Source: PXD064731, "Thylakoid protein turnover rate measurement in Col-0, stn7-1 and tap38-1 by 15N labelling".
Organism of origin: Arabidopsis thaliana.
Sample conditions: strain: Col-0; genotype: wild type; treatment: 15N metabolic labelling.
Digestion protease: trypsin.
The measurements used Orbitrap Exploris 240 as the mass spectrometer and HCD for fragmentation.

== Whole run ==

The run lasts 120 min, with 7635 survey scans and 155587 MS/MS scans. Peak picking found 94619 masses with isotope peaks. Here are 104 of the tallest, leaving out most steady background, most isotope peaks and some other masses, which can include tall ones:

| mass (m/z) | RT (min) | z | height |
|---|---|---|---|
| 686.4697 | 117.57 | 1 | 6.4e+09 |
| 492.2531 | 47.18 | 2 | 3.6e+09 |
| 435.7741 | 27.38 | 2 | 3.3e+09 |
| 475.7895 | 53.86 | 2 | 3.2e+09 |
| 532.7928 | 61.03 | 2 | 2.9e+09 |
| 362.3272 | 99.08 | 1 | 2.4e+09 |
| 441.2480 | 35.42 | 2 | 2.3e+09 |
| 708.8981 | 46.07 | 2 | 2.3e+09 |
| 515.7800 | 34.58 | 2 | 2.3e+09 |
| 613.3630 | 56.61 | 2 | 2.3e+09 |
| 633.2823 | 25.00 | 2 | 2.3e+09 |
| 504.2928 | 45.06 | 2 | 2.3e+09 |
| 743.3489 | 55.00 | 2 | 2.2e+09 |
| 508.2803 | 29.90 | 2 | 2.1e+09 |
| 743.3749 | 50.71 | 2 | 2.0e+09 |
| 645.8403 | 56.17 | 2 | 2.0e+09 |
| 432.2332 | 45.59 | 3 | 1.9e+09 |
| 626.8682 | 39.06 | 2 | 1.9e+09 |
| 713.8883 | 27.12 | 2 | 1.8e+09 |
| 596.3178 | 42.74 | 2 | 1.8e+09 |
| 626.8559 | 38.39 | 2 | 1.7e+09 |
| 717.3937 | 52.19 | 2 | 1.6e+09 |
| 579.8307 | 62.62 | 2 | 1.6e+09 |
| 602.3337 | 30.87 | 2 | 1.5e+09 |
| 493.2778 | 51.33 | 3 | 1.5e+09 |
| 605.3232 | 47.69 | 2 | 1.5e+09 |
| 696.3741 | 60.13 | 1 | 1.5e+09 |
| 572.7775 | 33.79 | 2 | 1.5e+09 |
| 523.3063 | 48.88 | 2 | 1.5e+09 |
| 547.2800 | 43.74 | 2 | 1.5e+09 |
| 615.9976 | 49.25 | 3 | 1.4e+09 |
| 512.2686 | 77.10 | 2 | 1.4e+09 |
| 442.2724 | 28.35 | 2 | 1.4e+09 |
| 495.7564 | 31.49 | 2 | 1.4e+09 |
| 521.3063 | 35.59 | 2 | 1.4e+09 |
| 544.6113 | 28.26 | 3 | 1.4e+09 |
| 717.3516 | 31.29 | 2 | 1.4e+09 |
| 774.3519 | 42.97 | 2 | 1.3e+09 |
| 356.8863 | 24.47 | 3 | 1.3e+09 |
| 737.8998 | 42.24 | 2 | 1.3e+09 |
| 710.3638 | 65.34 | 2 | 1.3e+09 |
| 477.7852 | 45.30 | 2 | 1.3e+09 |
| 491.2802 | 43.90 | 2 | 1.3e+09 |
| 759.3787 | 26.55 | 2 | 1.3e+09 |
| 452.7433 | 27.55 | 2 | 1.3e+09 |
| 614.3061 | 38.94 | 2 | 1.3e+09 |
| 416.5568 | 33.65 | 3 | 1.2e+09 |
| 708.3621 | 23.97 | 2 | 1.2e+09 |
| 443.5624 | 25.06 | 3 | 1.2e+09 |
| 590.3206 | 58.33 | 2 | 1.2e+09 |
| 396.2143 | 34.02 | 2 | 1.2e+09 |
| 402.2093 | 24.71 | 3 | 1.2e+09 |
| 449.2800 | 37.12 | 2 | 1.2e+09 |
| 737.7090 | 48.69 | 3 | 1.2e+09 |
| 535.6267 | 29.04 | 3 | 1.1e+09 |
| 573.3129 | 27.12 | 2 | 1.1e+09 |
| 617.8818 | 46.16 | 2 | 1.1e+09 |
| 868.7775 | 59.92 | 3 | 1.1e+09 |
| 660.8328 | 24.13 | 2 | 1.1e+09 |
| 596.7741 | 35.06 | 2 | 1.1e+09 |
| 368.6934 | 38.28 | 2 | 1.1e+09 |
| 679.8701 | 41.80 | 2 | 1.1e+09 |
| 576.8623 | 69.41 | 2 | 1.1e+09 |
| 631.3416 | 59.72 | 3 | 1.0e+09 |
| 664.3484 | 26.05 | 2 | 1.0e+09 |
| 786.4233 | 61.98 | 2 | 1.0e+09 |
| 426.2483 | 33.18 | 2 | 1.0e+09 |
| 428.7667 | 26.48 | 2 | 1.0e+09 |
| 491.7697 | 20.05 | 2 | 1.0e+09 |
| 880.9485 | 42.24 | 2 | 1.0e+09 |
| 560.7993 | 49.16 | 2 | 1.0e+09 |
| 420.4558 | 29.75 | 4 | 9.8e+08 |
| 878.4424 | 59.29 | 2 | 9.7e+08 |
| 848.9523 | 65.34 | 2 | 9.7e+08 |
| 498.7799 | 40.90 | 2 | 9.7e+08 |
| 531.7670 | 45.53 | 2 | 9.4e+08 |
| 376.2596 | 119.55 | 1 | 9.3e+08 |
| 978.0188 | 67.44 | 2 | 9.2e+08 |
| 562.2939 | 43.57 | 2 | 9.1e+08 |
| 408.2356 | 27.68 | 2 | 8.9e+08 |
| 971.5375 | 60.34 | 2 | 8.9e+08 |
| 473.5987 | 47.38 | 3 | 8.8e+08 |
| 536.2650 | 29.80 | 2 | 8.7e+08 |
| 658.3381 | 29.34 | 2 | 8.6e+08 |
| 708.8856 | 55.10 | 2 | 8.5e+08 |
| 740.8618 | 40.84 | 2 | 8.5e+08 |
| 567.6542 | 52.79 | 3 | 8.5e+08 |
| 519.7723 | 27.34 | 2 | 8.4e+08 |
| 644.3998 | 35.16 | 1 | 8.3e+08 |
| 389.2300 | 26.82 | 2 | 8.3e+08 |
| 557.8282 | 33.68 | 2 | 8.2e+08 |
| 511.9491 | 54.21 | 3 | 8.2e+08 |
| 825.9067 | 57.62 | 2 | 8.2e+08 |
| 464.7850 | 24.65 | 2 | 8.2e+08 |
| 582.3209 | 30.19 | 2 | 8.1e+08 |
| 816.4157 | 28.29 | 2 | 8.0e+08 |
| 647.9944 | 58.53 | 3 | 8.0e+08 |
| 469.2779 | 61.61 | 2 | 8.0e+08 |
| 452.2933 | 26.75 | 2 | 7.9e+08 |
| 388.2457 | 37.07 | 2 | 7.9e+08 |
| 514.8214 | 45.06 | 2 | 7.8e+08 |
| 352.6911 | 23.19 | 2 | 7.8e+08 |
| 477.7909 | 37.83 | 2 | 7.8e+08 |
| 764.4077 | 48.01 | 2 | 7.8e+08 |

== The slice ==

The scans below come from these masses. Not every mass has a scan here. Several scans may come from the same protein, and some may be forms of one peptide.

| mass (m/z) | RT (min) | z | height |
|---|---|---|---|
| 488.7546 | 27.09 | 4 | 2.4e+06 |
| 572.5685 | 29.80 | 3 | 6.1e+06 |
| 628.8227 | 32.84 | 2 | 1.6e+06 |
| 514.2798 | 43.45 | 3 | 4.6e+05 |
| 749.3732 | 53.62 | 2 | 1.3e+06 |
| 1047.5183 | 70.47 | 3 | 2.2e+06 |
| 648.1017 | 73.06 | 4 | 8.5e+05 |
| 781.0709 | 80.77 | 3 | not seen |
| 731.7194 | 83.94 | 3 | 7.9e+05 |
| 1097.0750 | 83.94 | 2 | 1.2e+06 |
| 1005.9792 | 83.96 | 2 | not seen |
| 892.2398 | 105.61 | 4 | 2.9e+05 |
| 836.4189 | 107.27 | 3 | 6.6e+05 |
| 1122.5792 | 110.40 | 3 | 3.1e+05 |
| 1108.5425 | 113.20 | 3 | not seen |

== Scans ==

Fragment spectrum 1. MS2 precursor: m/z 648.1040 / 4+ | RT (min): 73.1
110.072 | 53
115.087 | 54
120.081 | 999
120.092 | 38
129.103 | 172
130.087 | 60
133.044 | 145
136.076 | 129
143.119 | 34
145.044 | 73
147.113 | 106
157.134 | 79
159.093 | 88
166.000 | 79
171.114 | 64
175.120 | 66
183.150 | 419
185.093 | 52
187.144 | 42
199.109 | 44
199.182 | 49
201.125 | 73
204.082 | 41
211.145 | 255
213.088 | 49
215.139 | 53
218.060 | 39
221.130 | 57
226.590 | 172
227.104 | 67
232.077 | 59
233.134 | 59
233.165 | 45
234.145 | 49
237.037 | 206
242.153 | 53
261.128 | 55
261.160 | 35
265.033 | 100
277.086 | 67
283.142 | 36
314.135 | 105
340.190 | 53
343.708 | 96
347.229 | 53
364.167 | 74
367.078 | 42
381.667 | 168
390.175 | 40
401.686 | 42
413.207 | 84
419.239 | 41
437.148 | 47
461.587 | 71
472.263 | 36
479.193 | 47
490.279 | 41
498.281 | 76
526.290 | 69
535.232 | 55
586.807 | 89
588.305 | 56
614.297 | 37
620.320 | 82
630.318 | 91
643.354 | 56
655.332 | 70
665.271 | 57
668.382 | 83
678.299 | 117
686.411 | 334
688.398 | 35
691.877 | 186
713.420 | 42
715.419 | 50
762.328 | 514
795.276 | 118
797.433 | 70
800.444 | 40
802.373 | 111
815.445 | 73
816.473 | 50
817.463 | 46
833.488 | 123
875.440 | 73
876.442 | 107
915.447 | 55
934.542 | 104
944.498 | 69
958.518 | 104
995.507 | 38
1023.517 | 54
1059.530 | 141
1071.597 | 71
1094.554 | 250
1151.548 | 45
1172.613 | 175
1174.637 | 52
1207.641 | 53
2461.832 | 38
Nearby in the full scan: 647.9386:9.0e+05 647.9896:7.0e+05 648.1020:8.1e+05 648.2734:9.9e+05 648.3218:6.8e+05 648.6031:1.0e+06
Interpretation: KPFVSTTDFAIPIIDFEGLHVSR, 0.99
Protein: 1-aminocyclopropane-1-carboxylate oxidase homolog 6 (At1g04350, P93824)
What each peak is: immonium F 120.081, b10 1094.554, y12^2+ 691.877, y10 1172.613, y9 1059.530, b8 876.442, y10^2+ 586.807, y6 668.382, y4 498.281, y12^3+ 461.587, y7 797.433, y8 944.498, y1 175.120, y11^2+ 643.354, b9 1023.517, immonium H 110.072, b11 1207.641

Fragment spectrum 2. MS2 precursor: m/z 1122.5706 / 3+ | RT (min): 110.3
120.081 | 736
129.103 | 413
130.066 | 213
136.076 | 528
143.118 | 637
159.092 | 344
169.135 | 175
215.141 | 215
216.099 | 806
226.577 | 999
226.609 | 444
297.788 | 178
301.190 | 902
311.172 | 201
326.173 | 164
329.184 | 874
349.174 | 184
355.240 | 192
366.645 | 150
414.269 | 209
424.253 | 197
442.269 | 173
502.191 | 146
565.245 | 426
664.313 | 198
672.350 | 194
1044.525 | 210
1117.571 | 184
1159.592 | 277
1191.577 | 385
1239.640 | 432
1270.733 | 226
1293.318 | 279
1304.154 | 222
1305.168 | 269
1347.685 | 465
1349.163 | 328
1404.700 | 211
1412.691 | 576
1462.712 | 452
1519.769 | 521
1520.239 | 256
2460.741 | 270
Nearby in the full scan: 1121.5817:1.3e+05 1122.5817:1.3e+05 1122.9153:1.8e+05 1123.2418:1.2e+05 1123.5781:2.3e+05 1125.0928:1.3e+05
Interpretation: SAGILTESEGSFVNEAVELLKDGIELVTDSDK, 0.90
Protein: Glutamate--tRNA ligase, chloroplastic/mitochondrial (OVA3, Q9FEA2)
What each peak is: a4 301.190, b4 329.184, b3 216.099, immonium F 120.081, y25^2+ 1347.685, y27^2+ 1462.712, y23^2+ 1239.640, y5 565.245, y1-H2O 129.103, y11 1191.577, y24^2+ 1304.154, y19^2+ 1044.525, a5 414.269, b4-H2O 311.172, y6 664.313, b5-H2O 424.253, b7 672.350, y3 349.174, b5 442.269

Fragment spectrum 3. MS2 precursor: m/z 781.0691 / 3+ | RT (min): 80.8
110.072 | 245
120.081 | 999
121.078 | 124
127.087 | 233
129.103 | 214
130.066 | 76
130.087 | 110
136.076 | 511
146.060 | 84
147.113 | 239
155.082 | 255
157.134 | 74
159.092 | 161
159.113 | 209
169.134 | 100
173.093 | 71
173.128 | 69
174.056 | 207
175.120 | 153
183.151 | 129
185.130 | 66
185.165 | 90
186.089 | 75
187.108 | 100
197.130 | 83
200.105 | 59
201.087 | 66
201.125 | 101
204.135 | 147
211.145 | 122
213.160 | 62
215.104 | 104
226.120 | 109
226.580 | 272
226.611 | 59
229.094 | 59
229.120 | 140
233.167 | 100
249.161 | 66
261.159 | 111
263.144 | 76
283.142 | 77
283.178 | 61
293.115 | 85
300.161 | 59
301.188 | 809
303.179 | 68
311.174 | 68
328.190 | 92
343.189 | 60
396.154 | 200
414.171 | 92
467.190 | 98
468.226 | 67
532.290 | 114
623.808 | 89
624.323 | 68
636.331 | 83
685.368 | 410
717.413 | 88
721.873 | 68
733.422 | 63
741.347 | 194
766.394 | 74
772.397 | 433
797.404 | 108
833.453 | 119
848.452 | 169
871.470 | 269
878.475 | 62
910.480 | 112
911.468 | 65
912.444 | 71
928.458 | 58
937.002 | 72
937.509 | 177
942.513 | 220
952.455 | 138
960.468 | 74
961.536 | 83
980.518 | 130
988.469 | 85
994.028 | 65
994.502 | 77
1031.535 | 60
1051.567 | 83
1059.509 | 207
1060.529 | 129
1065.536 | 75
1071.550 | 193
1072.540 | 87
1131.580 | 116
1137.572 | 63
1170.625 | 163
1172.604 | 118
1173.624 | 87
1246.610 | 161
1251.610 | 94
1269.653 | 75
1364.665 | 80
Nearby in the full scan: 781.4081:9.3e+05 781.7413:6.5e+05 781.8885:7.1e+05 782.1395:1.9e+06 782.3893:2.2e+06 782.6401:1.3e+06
Interpretation: GPQANPLAQVLDALGESFPC[+57.0215]KK with an M+1 precursor, 0.40; alternatively GPQAN[+0.9840]PLAQVLDALGESFPC[+57.0215]KK, 0.35; alternatively GPQANPLAQ[+0.9840]VLDALGESFPC[+57.0215]KK, 0.15
The extra dalton could be deamidation or an isotope peak.
Protein: Uncharacterized protein T8L23.23 (T8L23.23, Q9FVS7)
What each peak is, assuming the first: immonium F 120.081, b2 155.082, y1 147.113, a2 127.087, y1-H2O 129.103, y17^2+ iso1 937.509, y8 952.455, y4 532.290, y1-NH3 130.087, y11 1251.610, y12 1364.665, b3 283.142, y9 1065.536, y6 766.394, y17^2+ 937.002, b5 468.226, y18^2+ 994.028

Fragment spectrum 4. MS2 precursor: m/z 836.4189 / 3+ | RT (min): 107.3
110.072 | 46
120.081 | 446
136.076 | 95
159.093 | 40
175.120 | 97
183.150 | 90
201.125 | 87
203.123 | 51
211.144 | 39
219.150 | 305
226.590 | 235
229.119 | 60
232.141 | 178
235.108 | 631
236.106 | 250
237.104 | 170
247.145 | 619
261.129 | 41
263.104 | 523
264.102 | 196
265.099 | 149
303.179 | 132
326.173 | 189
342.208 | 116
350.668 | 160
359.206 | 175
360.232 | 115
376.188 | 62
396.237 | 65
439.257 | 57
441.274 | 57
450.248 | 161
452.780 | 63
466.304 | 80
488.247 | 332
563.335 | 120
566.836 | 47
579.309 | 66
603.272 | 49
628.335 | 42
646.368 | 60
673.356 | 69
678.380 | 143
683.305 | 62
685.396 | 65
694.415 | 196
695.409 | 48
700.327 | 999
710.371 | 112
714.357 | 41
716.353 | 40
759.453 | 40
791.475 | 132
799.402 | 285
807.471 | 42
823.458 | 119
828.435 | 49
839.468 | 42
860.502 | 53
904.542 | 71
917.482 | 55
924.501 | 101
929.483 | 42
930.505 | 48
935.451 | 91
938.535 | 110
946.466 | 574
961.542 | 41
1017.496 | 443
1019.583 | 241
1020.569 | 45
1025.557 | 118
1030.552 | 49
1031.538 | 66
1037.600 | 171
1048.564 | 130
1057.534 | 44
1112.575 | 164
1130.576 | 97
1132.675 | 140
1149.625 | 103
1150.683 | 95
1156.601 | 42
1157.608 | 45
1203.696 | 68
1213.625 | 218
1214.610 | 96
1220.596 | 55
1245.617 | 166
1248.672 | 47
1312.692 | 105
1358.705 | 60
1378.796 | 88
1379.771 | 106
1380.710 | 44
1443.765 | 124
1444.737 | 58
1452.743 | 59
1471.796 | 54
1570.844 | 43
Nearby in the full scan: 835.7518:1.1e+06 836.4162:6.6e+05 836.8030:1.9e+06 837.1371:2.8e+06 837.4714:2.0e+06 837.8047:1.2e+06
Interpretation: unknown
Several fragments fit a peptide of similar m/z: VFLPIDPGVVLLDIAFVPDEPSR/3 at m/z 836.80, with y1 175.120, b2 247.145, y3 359.206, y4 488.247, y5 603.272, b6 685.396, y6 700.327, b8 839.468, b9 938.535, y8 946.466, y9 1017.496, b10 1037.600, b11 1150.683, y11 1245.617, b13 1378.796, y14 1570.844

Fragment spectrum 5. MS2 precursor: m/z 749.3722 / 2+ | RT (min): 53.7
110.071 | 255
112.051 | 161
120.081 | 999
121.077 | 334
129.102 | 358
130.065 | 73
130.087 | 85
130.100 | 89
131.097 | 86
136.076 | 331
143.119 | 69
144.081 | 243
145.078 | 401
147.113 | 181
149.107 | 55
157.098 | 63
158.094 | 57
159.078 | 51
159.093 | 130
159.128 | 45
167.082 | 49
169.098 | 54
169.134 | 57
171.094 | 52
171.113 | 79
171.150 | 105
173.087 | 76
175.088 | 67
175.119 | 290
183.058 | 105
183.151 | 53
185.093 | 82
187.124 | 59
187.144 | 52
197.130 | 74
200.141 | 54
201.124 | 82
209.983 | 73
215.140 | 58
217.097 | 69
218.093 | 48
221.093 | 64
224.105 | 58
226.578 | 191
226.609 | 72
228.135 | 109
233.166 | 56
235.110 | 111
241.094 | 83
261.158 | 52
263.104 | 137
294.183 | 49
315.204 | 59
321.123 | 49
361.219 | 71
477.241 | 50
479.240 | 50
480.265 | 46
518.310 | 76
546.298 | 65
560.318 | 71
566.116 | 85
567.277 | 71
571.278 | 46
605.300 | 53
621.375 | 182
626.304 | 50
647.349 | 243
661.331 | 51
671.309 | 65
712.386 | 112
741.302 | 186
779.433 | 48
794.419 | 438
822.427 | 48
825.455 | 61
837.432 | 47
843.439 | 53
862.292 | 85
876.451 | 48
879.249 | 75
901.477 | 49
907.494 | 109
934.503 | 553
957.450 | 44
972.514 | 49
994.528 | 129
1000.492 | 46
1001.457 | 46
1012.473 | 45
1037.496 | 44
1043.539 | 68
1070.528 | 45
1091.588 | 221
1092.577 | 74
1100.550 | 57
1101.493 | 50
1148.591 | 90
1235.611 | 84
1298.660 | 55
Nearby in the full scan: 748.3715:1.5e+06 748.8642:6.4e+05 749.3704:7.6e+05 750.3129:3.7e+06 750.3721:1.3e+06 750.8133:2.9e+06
Interpretation: FDSGPSLFSGLQSR, 0.99
Protein: Uncharacterized protein T8L23.23 (T8L23.23, Q9FVS7)
What each peak is: immonium F 120.081, y7 794.419, y1 175.119, y6 647.349, y10 1091.588, b2 263.104, y9 994.528, a2 235.110, y8 907.494, y5 560.318, y10^2+ 546.298, y1-NH3 158.094

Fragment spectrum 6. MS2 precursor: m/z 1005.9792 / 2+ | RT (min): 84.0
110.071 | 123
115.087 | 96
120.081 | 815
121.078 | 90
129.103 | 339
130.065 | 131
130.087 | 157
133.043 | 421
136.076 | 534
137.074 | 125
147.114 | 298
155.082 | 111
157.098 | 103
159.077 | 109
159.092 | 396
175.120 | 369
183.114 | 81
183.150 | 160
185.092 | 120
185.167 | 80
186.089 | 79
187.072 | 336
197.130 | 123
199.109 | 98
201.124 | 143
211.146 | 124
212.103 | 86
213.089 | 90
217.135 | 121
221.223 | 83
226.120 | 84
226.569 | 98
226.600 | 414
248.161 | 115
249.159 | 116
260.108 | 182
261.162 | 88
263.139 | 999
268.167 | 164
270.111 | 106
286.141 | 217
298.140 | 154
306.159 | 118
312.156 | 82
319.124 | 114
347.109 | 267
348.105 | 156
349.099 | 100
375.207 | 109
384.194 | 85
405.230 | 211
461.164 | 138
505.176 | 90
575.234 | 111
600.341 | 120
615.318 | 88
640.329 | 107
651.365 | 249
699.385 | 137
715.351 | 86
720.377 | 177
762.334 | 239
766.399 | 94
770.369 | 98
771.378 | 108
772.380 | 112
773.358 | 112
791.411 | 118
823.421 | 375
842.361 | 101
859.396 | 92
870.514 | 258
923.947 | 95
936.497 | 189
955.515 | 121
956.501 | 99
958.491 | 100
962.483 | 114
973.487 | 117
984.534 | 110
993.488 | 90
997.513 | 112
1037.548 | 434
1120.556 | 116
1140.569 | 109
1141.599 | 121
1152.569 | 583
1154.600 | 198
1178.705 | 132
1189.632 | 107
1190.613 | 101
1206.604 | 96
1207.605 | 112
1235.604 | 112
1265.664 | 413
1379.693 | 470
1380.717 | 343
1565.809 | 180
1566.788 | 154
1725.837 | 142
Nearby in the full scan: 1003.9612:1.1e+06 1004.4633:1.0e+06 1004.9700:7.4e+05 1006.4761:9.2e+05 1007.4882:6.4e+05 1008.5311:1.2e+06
Interpretation: GEVC[+57.0215]WNLDTLGDFVVMR, 0.99
Protein: Glutamate--tRNA ligase, chloroplastic/mitochondrial (OVA3, Q9FEA2)
What each peak is: immonium F 120.081, y10 1152.569, y12 1379.693, y9 1037.548, immonium C(cam) 133.043, y11 1265.664, immonium W 159.092, y7 823.421, y1 175.120, b2 187.072, y5 651.365, b3 286.141, y3 405.230, y8 936.497, y13 1565.809, y14 1725.837, internal C[+57.0215]WN 461.164, y2 306.159, internal EVC[+57.0215]W 575.234, a2 159.077, b7-NH3 842.361, y6 766.399, b7 859.396

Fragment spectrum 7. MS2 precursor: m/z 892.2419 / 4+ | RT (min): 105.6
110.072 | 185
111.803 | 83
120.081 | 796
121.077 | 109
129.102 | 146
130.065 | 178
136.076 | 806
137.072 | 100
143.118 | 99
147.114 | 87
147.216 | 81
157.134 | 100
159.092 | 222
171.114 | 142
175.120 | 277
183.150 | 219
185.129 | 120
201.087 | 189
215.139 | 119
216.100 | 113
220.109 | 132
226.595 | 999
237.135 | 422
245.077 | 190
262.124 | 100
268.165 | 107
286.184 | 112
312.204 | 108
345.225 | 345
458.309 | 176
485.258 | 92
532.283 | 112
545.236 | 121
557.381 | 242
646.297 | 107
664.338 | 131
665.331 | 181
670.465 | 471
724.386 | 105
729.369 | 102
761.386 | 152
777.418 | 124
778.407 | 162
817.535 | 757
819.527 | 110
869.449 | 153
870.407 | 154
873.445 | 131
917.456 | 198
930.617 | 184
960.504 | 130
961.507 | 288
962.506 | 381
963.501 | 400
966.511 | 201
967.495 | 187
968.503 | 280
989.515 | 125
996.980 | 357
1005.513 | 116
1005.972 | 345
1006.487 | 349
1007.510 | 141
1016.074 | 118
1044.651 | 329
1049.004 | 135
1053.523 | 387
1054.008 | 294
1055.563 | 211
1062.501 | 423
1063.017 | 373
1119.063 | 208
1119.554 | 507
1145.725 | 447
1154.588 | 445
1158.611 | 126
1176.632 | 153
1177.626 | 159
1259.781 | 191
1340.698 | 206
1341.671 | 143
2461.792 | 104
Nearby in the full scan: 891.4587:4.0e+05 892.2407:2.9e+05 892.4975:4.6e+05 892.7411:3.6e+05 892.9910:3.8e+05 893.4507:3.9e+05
Interpretation: VHYGTSLSNVDWLHGGAESLLALTNLFIVLGLR, 0.90
Protein: 1-acyl-sn-glycerol-3-phosphate acyltransferase (At1g64355, Q8S9I8)
What each peak is: immonium Y 136.076, immonium F 120.081, y7 817.535, y6 670.465, y10 1145.725, b22^2+ 1154.588, b20^2+ 1062.501, b2 237.135, b20-H2O^2+ 1053.523, b19-H2O^2+ 996.980, b19^2+ 1005.972, y3 345.225, y9 1044.651, b20-NH3^2+ 1054.008, y1 175.120, y5 557.381, immonium W 159.092, b21^2+ 1119.063, internal AE 201.087, immonium H 110.072, y8 930.617, y4 458.309, internal LG 171.114, b4-H2O^2+ 220.109, internal LA 185.129, internal LT 215.139, internal TN 216.100, internal LA-CO 157.134, internal LG-CO 143.118

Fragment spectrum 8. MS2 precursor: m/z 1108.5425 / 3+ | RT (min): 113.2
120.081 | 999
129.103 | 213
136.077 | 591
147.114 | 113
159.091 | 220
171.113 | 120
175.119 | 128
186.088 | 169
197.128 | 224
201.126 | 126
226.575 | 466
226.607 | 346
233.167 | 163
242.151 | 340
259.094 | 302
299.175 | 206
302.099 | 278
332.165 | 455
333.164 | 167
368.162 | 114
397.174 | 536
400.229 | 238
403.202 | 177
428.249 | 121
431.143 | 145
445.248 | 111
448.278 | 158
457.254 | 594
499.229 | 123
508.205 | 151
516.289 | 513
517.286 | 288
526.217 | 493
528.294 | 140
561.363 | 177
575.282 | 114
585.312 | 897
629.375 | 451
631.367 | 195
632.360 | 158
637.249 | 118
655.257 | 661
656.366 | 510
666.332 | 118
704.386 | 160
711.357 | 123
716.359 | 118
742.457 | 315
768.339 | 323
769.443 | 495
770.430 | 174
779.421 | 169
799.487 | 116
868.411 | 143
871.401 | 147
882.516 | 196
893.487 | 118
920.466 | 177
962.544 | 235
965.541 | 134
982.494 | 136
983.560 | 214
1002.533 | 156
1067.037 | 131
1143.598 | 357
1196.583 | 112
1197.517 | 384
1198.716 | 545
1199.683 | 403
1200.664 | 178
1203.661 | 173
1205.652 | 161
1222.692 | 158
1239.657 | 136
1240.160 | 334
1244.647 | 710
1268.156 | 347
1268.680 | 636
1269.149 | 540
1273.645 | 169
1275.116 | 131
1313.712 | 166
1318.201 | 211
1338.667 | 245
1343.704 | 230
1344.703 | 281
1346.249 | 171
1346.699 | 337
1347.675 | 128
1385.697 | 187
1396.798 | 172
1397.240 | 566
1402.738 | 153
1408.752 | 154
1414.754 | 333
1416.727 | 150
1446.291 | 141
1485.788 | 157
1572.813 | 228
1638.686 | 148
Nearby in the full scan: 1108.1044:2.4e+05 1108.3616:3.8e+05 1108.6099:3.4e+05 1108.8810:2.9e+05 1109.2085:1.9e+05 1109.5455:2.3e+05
Interpretation: [-17.0265]-QIGDEEIDENALEQALSAAVTC[+57.0215]TILAGAGPQR, 0.99
Protein: COP9 signalosome complex subunit 4 (CSN4, Q8L5U0)
What each peak is: y6 585.312, y12 1244.647, b6 655.257, y4 457.254, b4 397.174, y8 769.443, b5 526.217, y11 1143.598, internal AAV 242.151, y14 1414.754, b7 768.339, y13 iso1 1344.703, internal GDE 302.099, y3 400.229, y13 1343.704, y16 1572.813, a2 197.128, y10 983.560, y9 882.516, internal GAG 186.088, y15 1485.788, b5-H2O 508.205, internal GDEE 431.143, y5 528.294, y10-H2O 965.541, y1 175.119, b6-H2O 637.249

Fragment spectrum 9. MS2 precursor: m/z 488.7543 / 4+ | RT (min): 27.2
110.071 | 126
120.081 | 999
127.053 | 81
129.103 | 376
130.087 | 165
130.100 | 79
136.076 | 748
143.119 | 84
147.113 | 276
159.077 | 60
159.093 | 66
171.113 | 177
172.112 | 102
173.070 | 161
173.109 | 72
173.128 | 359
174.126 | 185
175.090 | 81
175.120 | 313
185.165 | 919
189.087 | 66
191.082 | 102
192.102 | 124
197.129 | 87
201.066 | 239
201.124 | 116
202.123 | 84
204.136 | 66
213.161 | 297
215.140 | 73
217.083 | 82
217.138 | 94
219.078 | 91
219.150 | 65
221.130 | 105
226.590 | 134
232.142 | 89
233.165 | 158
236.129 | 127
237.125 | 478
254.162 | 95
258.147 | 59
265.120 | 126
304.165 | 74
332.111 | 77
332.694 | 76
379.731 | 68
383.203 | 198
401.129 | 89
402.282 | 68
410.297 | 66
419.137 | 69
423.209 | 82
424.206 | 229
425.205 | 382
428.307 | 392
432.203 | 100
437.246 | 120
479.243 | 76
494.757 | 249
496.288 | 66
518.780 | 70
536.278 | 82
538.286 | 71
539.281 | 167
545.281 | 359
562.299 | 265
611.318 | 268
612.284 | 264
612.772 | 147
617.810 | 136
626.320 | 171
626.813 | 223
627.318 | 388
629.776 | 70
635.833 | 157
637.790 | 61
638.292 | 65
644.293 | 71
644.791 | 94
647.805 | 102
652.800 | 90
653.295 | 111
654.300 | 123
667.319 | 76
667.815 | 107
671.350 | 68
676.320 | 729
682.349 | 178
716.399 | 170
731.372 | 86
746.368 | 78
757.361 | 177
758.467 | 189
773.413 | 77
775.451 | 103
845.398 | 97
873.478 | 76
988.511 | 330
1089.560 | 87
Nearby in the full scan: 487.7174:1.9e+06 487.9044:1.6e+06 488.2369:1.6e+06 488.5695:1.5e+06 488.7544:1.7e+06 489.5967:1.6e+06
Interpretation: RPEIDAFSEELRPHQK, 0.99
Protein: COP9 signalosome complex subunit 4 (CSN4, Q8L5U0)
What each peak is: immonium F 120.081, y10-NH3^2+ 627.318, y1-H2O 129.103, y1 147.113, b5 611.318, y9^2+ 562.299, b3 383.203, b6 682.349, y1-NH3 130.087, y10^2+ 635.833, immonium H 110.071, b3^2+ 192.102, b2 254.162, y8^2+ 518.780, y11^2+ 671.350, b4 496.288, y2-NH3 258.147

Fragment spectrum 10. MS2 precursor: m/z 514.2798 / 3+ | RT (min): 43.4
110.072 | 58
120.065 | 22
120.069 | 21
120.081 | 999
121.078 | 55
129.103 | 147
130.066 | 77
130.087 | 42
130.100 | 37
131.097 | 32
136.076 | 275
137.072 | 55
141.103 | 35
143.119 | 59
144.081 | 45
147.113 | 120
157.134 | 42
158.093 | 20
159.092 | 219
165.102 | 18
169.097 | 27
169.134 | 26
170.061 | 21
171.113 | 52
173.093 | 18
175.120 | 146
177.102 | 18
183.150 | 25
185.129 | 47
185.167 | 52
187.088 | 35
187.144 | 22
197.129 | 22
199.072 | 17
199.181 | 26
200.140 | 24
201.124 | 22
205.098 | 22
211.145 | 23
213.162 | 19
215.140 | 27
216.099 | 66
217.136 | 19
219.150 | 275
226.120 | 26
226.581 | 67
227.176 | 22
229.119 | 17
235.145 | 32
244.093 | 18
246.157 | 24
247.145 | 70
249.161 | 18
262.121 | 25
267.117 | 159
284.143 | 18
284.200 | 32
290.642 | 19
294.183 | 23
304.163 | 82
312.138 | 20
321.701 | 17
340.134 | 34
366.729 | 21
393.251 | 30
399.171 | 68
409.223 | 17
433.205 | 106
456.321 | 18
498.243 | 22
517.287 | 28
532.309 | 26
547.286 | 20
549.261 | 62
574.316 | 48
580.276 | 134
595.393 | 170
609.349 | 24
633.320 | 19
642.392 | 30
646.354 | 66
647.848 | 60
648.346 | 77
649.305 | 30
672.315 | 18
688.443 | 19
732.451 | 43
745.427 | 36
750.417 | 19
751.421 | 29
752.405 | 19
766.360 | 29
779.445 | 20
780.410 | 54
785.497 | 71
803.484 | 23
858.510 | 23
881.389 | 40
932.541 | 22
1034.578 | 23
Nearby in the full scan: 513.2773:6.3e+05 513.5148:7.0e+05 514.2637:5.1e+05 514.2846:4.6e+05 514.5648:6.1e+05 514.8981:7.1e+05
Interpretation: FVFNTEAHPLPIR, 0.99
Protein: Mannosyl-oligosaccharide 1,2-alpha-mannosidase MNS3 (MNS3, Q93Y37)
What each peak is: immonium F 120.081, a2 219.150, y5 595.393, y1 175.120, y11^2+ iso1 648.346, b2 247.145, y11^2+ 647.848, immonium H 110.072, y10^2+ 574.316, y6 732.451, y9^2+ 517.287, y7 803.484, y8 932.541, y6^2+ 366.729, y1-NH3 158.093

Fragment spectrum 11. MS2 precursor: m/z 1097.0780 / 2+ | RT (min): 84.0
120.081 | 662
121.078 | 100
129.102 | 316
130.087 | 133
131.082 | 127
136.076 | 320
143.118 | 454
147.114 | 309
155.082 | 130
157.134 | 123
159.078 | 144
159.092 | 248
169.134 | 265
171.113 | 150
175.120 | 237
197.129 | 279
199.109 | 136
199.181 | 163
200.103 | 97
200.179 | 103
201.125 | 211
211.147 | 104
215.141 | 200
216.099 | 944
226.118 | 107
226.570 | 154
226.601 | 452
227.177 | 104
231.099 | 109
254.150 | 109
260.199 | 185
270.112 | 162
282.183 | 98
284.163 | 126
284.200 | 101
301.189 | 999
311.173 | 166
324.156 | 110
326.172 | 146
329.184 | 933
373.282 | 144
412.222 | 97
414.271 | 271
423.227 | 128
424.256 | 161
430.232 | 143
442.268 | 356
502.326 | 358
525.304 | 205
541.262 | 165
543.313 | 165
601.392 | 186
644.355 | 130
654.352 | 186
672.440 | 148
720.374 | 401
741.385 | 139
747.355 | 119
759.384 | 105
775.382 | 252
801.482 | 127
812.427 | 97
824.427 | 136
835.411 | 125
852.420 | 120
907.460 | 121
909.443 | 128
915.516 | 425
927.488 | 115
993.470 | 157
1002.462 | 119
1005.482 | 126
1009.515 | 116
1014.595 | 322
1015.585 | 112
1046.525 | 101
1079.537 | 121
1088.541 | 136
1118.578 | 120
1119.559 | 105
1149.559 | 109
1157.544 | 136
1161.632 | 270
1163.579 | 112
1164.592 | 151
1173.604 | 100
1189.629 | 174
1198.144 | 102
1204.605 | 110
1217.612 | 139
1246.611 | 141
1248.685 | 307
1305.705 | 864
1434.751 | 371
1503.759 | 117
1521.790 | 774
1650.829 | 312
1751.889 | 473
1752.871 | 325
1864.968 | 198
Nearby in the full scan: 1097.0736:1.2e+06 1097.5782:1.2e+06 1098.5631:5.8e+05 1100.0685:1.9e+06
Against scan 2, the neutral mass is about 1172.55 Da lighter. Shared peaks include scan 2's b3, b4 and b5.
Interpretation: SAGILTESEGSFVNEAVELLK, 0.99
Protein: Glutamate--tRNA ligase, chloroplastic/mitochondrial (OVA3, Q9FEA2)
What each peak is: a4 301.189, b3 216.099, b4 329.184, y12 1305.705, y14 1521.790, immonium F 120.081, y16 1751.889, internal GI-CO 143.118, y8 915.516, y13 1434.751, y4 502.326, b5 442.268, y9 1014.595, y1-H2O 129.102, y15 1650.829, y1 147.114, y11 1248.685, internal LT-H2O 197.129, a5 414.271, b6-H2O 525.304, internal LT 215.141, y17 1864.968, b7-H2O 654.352, y5 601.392, y2 260.199, b4-H2O 311.173, b6 543.313, internal IL-CO 199.181, b5-H2O 424.256, internal GI 171.113, y6 672.440, y3 373.282, b2 159.078, b8-H2O 741.385, p-NH3^2+ 1088.541, y1-NH3 130.087, y12-H2O^2+ 644.355, y7 801.482, a2 131.082, y14-H2O 1503.759, y19-NH3^2+ 1009.515, internal TE 231.099, b8 759.384, internal IL 227.177, internal GIL 284.200

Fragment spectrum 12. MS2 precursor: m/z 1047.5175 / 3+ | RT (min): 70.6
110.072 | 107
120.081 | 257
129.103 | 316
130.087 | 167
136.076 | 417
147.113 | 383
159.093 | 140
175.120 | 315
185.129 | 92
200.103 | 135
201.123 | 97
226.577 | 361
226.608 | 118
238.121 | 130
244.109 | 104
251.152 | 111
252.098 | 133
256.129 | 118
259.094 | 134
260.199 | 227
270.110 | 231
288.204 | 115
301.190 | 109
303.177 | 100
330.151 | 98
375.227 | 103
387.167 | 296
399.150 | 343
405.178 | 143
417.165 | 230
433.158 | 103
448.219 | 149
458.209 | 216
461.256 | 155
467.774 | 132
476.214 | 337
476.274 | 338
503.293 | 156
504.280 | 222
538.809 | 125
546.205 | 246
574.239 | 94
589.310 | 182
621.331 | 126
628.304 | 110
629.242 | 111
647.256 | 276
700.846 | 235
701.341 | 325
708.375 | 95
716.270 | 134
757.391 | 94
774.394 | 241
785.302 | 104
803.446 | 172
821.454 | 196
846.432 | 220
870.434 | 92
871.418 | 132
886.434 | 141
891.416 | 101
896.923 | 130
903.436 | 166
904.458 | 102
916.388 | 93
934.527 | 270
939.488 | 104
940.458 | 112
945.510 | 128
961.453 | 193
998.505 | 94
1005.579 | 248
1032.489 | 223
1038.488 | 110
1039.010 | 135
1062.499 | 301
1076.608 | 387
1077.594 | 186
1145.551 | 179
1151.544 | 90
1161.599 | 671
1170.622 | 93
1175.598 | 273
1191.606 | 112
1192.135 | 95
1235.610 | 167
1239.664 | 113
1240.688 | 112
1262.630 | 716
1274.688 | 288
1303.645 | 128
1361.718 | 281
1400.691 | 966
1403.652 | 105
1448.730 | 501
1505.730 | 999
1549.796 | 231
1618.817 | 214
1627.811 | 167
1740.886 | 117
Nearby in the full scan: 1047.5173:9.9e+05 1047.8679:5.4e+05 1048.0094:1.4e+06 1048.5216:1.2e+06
Interpretation: LHEVAASLIAAYDSGEIPSALEEGQGAWQK, 0.90
Protein: Glutamate--tRNA ligase, chloroplastic/mitochondrial (OVA3, Q9FEA2)
What each peak is: y29-NH3^2+ 1505.730, y13 1400.691, immonium Y 136.076, b11 1076.608, y1 147.113, y1-H2O 129.103, b9 934.527, b10 1005.579, y7 774.394, y13^2+ 700.846, y9 1032.489, b8 821.454, y5 589.310, y10 1145.551, b8-H2O 803.446, y1-NH3 130.087, b16 1627.811, y8 903.436, b10^2+ 503.293, y3 461.256, immonium W 159.093, b9^2+ 467.774, internal PSA-H2O 238.121, y12 1303.645, b6 621.331, b11^2+ 538.809, internal PSA 256.129, b17 1740.886, b12 1239.664, b2 251.152, immonium H 110.072, b7 708.375, y14^2+ 757.391, b20^2+ 998.505, y22-H2O^2+ 1151.544
Looks chimeric with: EFAGAIGWSLTDNEVSELR/2 at m/z 1047.52, with y1 175.120, y2 288.204, b4 405.178, b5 476.214, y4 504.280, y7 846.432, y10 1175.598, y11 1262.630, y14 1618.817

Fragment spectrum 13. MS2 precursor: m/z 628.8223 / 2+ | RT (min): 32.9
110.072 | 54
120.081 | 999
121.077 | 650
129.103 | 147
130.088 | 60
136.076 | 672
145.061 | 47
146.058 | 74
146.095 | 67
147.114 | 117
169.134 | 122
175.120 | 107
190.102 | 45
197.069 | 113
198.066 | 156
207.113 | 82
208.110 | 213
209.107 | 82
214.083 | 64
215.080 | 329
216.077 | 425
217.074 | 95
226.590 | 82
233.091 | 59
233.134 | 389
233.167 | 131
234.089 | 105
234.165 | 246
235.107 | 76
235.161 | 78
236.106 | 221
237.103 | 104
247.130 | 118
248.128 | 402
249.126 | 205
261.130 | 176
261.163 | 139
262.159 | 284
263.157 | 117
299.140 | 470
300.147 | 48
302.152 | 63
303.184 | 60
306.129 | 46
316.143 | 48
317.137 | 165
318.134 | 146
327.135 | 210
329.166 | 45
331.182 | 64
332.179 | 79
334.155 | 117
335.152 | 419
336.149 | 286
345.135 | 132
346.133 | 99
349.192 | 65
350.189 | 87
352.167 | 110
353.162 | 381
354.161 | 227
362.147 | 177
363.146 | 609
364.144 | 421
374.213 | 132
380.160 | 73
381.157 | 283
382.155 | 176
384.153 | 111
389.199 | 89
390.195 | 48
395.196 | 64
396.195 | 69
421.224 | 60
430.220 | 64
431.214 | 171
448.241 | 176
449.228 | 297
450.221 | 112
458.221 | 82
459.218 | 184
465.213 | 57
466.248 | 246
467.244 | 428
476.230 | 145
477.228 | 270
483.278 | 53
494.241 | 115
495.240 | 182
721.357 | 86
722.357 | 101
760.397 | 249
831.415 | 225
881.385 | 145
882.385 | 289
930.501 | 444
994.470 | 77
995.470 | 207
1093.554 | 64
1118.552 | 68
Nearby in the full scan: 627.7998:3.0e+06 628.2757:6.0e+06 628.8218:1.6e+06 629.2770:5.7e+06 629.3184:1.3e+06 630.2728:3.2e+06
Interpretation: YYGISQIEQR, 0.90
Protein: COP9 signalosome complex subunit 4 (CSN4, Q8L5U0)
What each peak is: immonium Y 136.076, a2 299.140, y8 930.501, y6 760.397, b2 327.135, b3 384.153, y1 175.120, y9 1093.554
Looks chimeric with: M[+15.9949]LIC[+57.0215]GSEGPFK/2 at m/z 627.80, with y1 147.114, b2 261.130, b3 374.213, y7 721.357, y8 881.385, y9 994.470

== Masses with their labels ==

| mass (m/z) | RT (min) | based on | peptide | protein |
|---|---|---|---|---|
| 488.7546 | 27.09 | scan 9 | RPEIDAFSEELRPHQK | CSN4 |
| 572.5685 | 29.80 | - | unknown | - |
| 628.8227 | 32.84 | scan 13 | YYGISQIEQR | CSN4 |
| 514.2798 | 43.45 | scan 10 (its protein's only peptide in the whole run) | FVFNTEAHPLPIR | MNS3 (rests on one peptide) |
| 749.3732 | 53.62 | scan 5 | FDSGPSLFSGLQSR | T8L23.23 |
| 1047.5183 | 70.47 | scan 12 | LHEVAASLIAAYDSGEIPSALEEGQGAWQK | OVA3 |
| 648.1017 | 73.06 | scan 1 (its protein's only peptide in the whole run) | KPFVSTTDFAIPIIDFEGLHVSR | At1g04350 (rests on one peptide) |
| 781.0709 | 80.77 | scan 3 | GPQANPLAQVLDALGESFPC[+57.0215]KK with an M+1 precursor (uncertain) | T8L23.23 |
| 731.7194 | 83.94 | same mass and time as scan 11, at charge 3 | SAGILTESEGSFVNEAVELLK | OVA3 |
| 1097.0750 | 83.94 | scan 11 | SAGILTESEGSFVNEAVELLK | OVA3 |
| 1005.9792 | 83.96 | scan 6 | GEVC[+57.0215]WNLDTLGDFVVMR | OVA3 |
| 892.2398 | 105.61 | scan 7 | VHYGTSLSNVDWLHGGAESLLALTNLFIVLGLR | 1-acyl-sn-glycerol-3-phosphate acyltransferase (Q8S9I8) |
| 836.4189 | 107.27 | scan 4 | unknown | - |
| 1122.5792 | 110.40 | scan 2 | SAGILTESEGSFVNEAVELLKDGIELVTDSDK | OVA3 |
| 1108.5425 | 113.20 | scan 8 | [-17.0265]-QIGDEEIDENALEQALSAAVTC[+57.0215]TILAGAGPQR | CSN4 |

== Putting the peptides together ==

- Scans 2, 6, 11 and 12: 4 peptides of Glutamate--tRNA ligase, chloroplastic/mitochondrial (OVA3, Q9FEA2). These scans cover residues 222-238, 394-425 and 452-481 of its 570 residues.
- Scans 3 and 5: 2 peptides of Uncharacterized protein T8L23.23 (T8L23.23, Q9FVS7). These scans cover residues 101-136 of its 578 residues.
- Scans 8, 9 and 13: 3 peptides of COP9 signalosome complex subunit 4 (CSN4, Q8L5U0). These scans cover residues 200-241 and 274-289 of its 397 residues.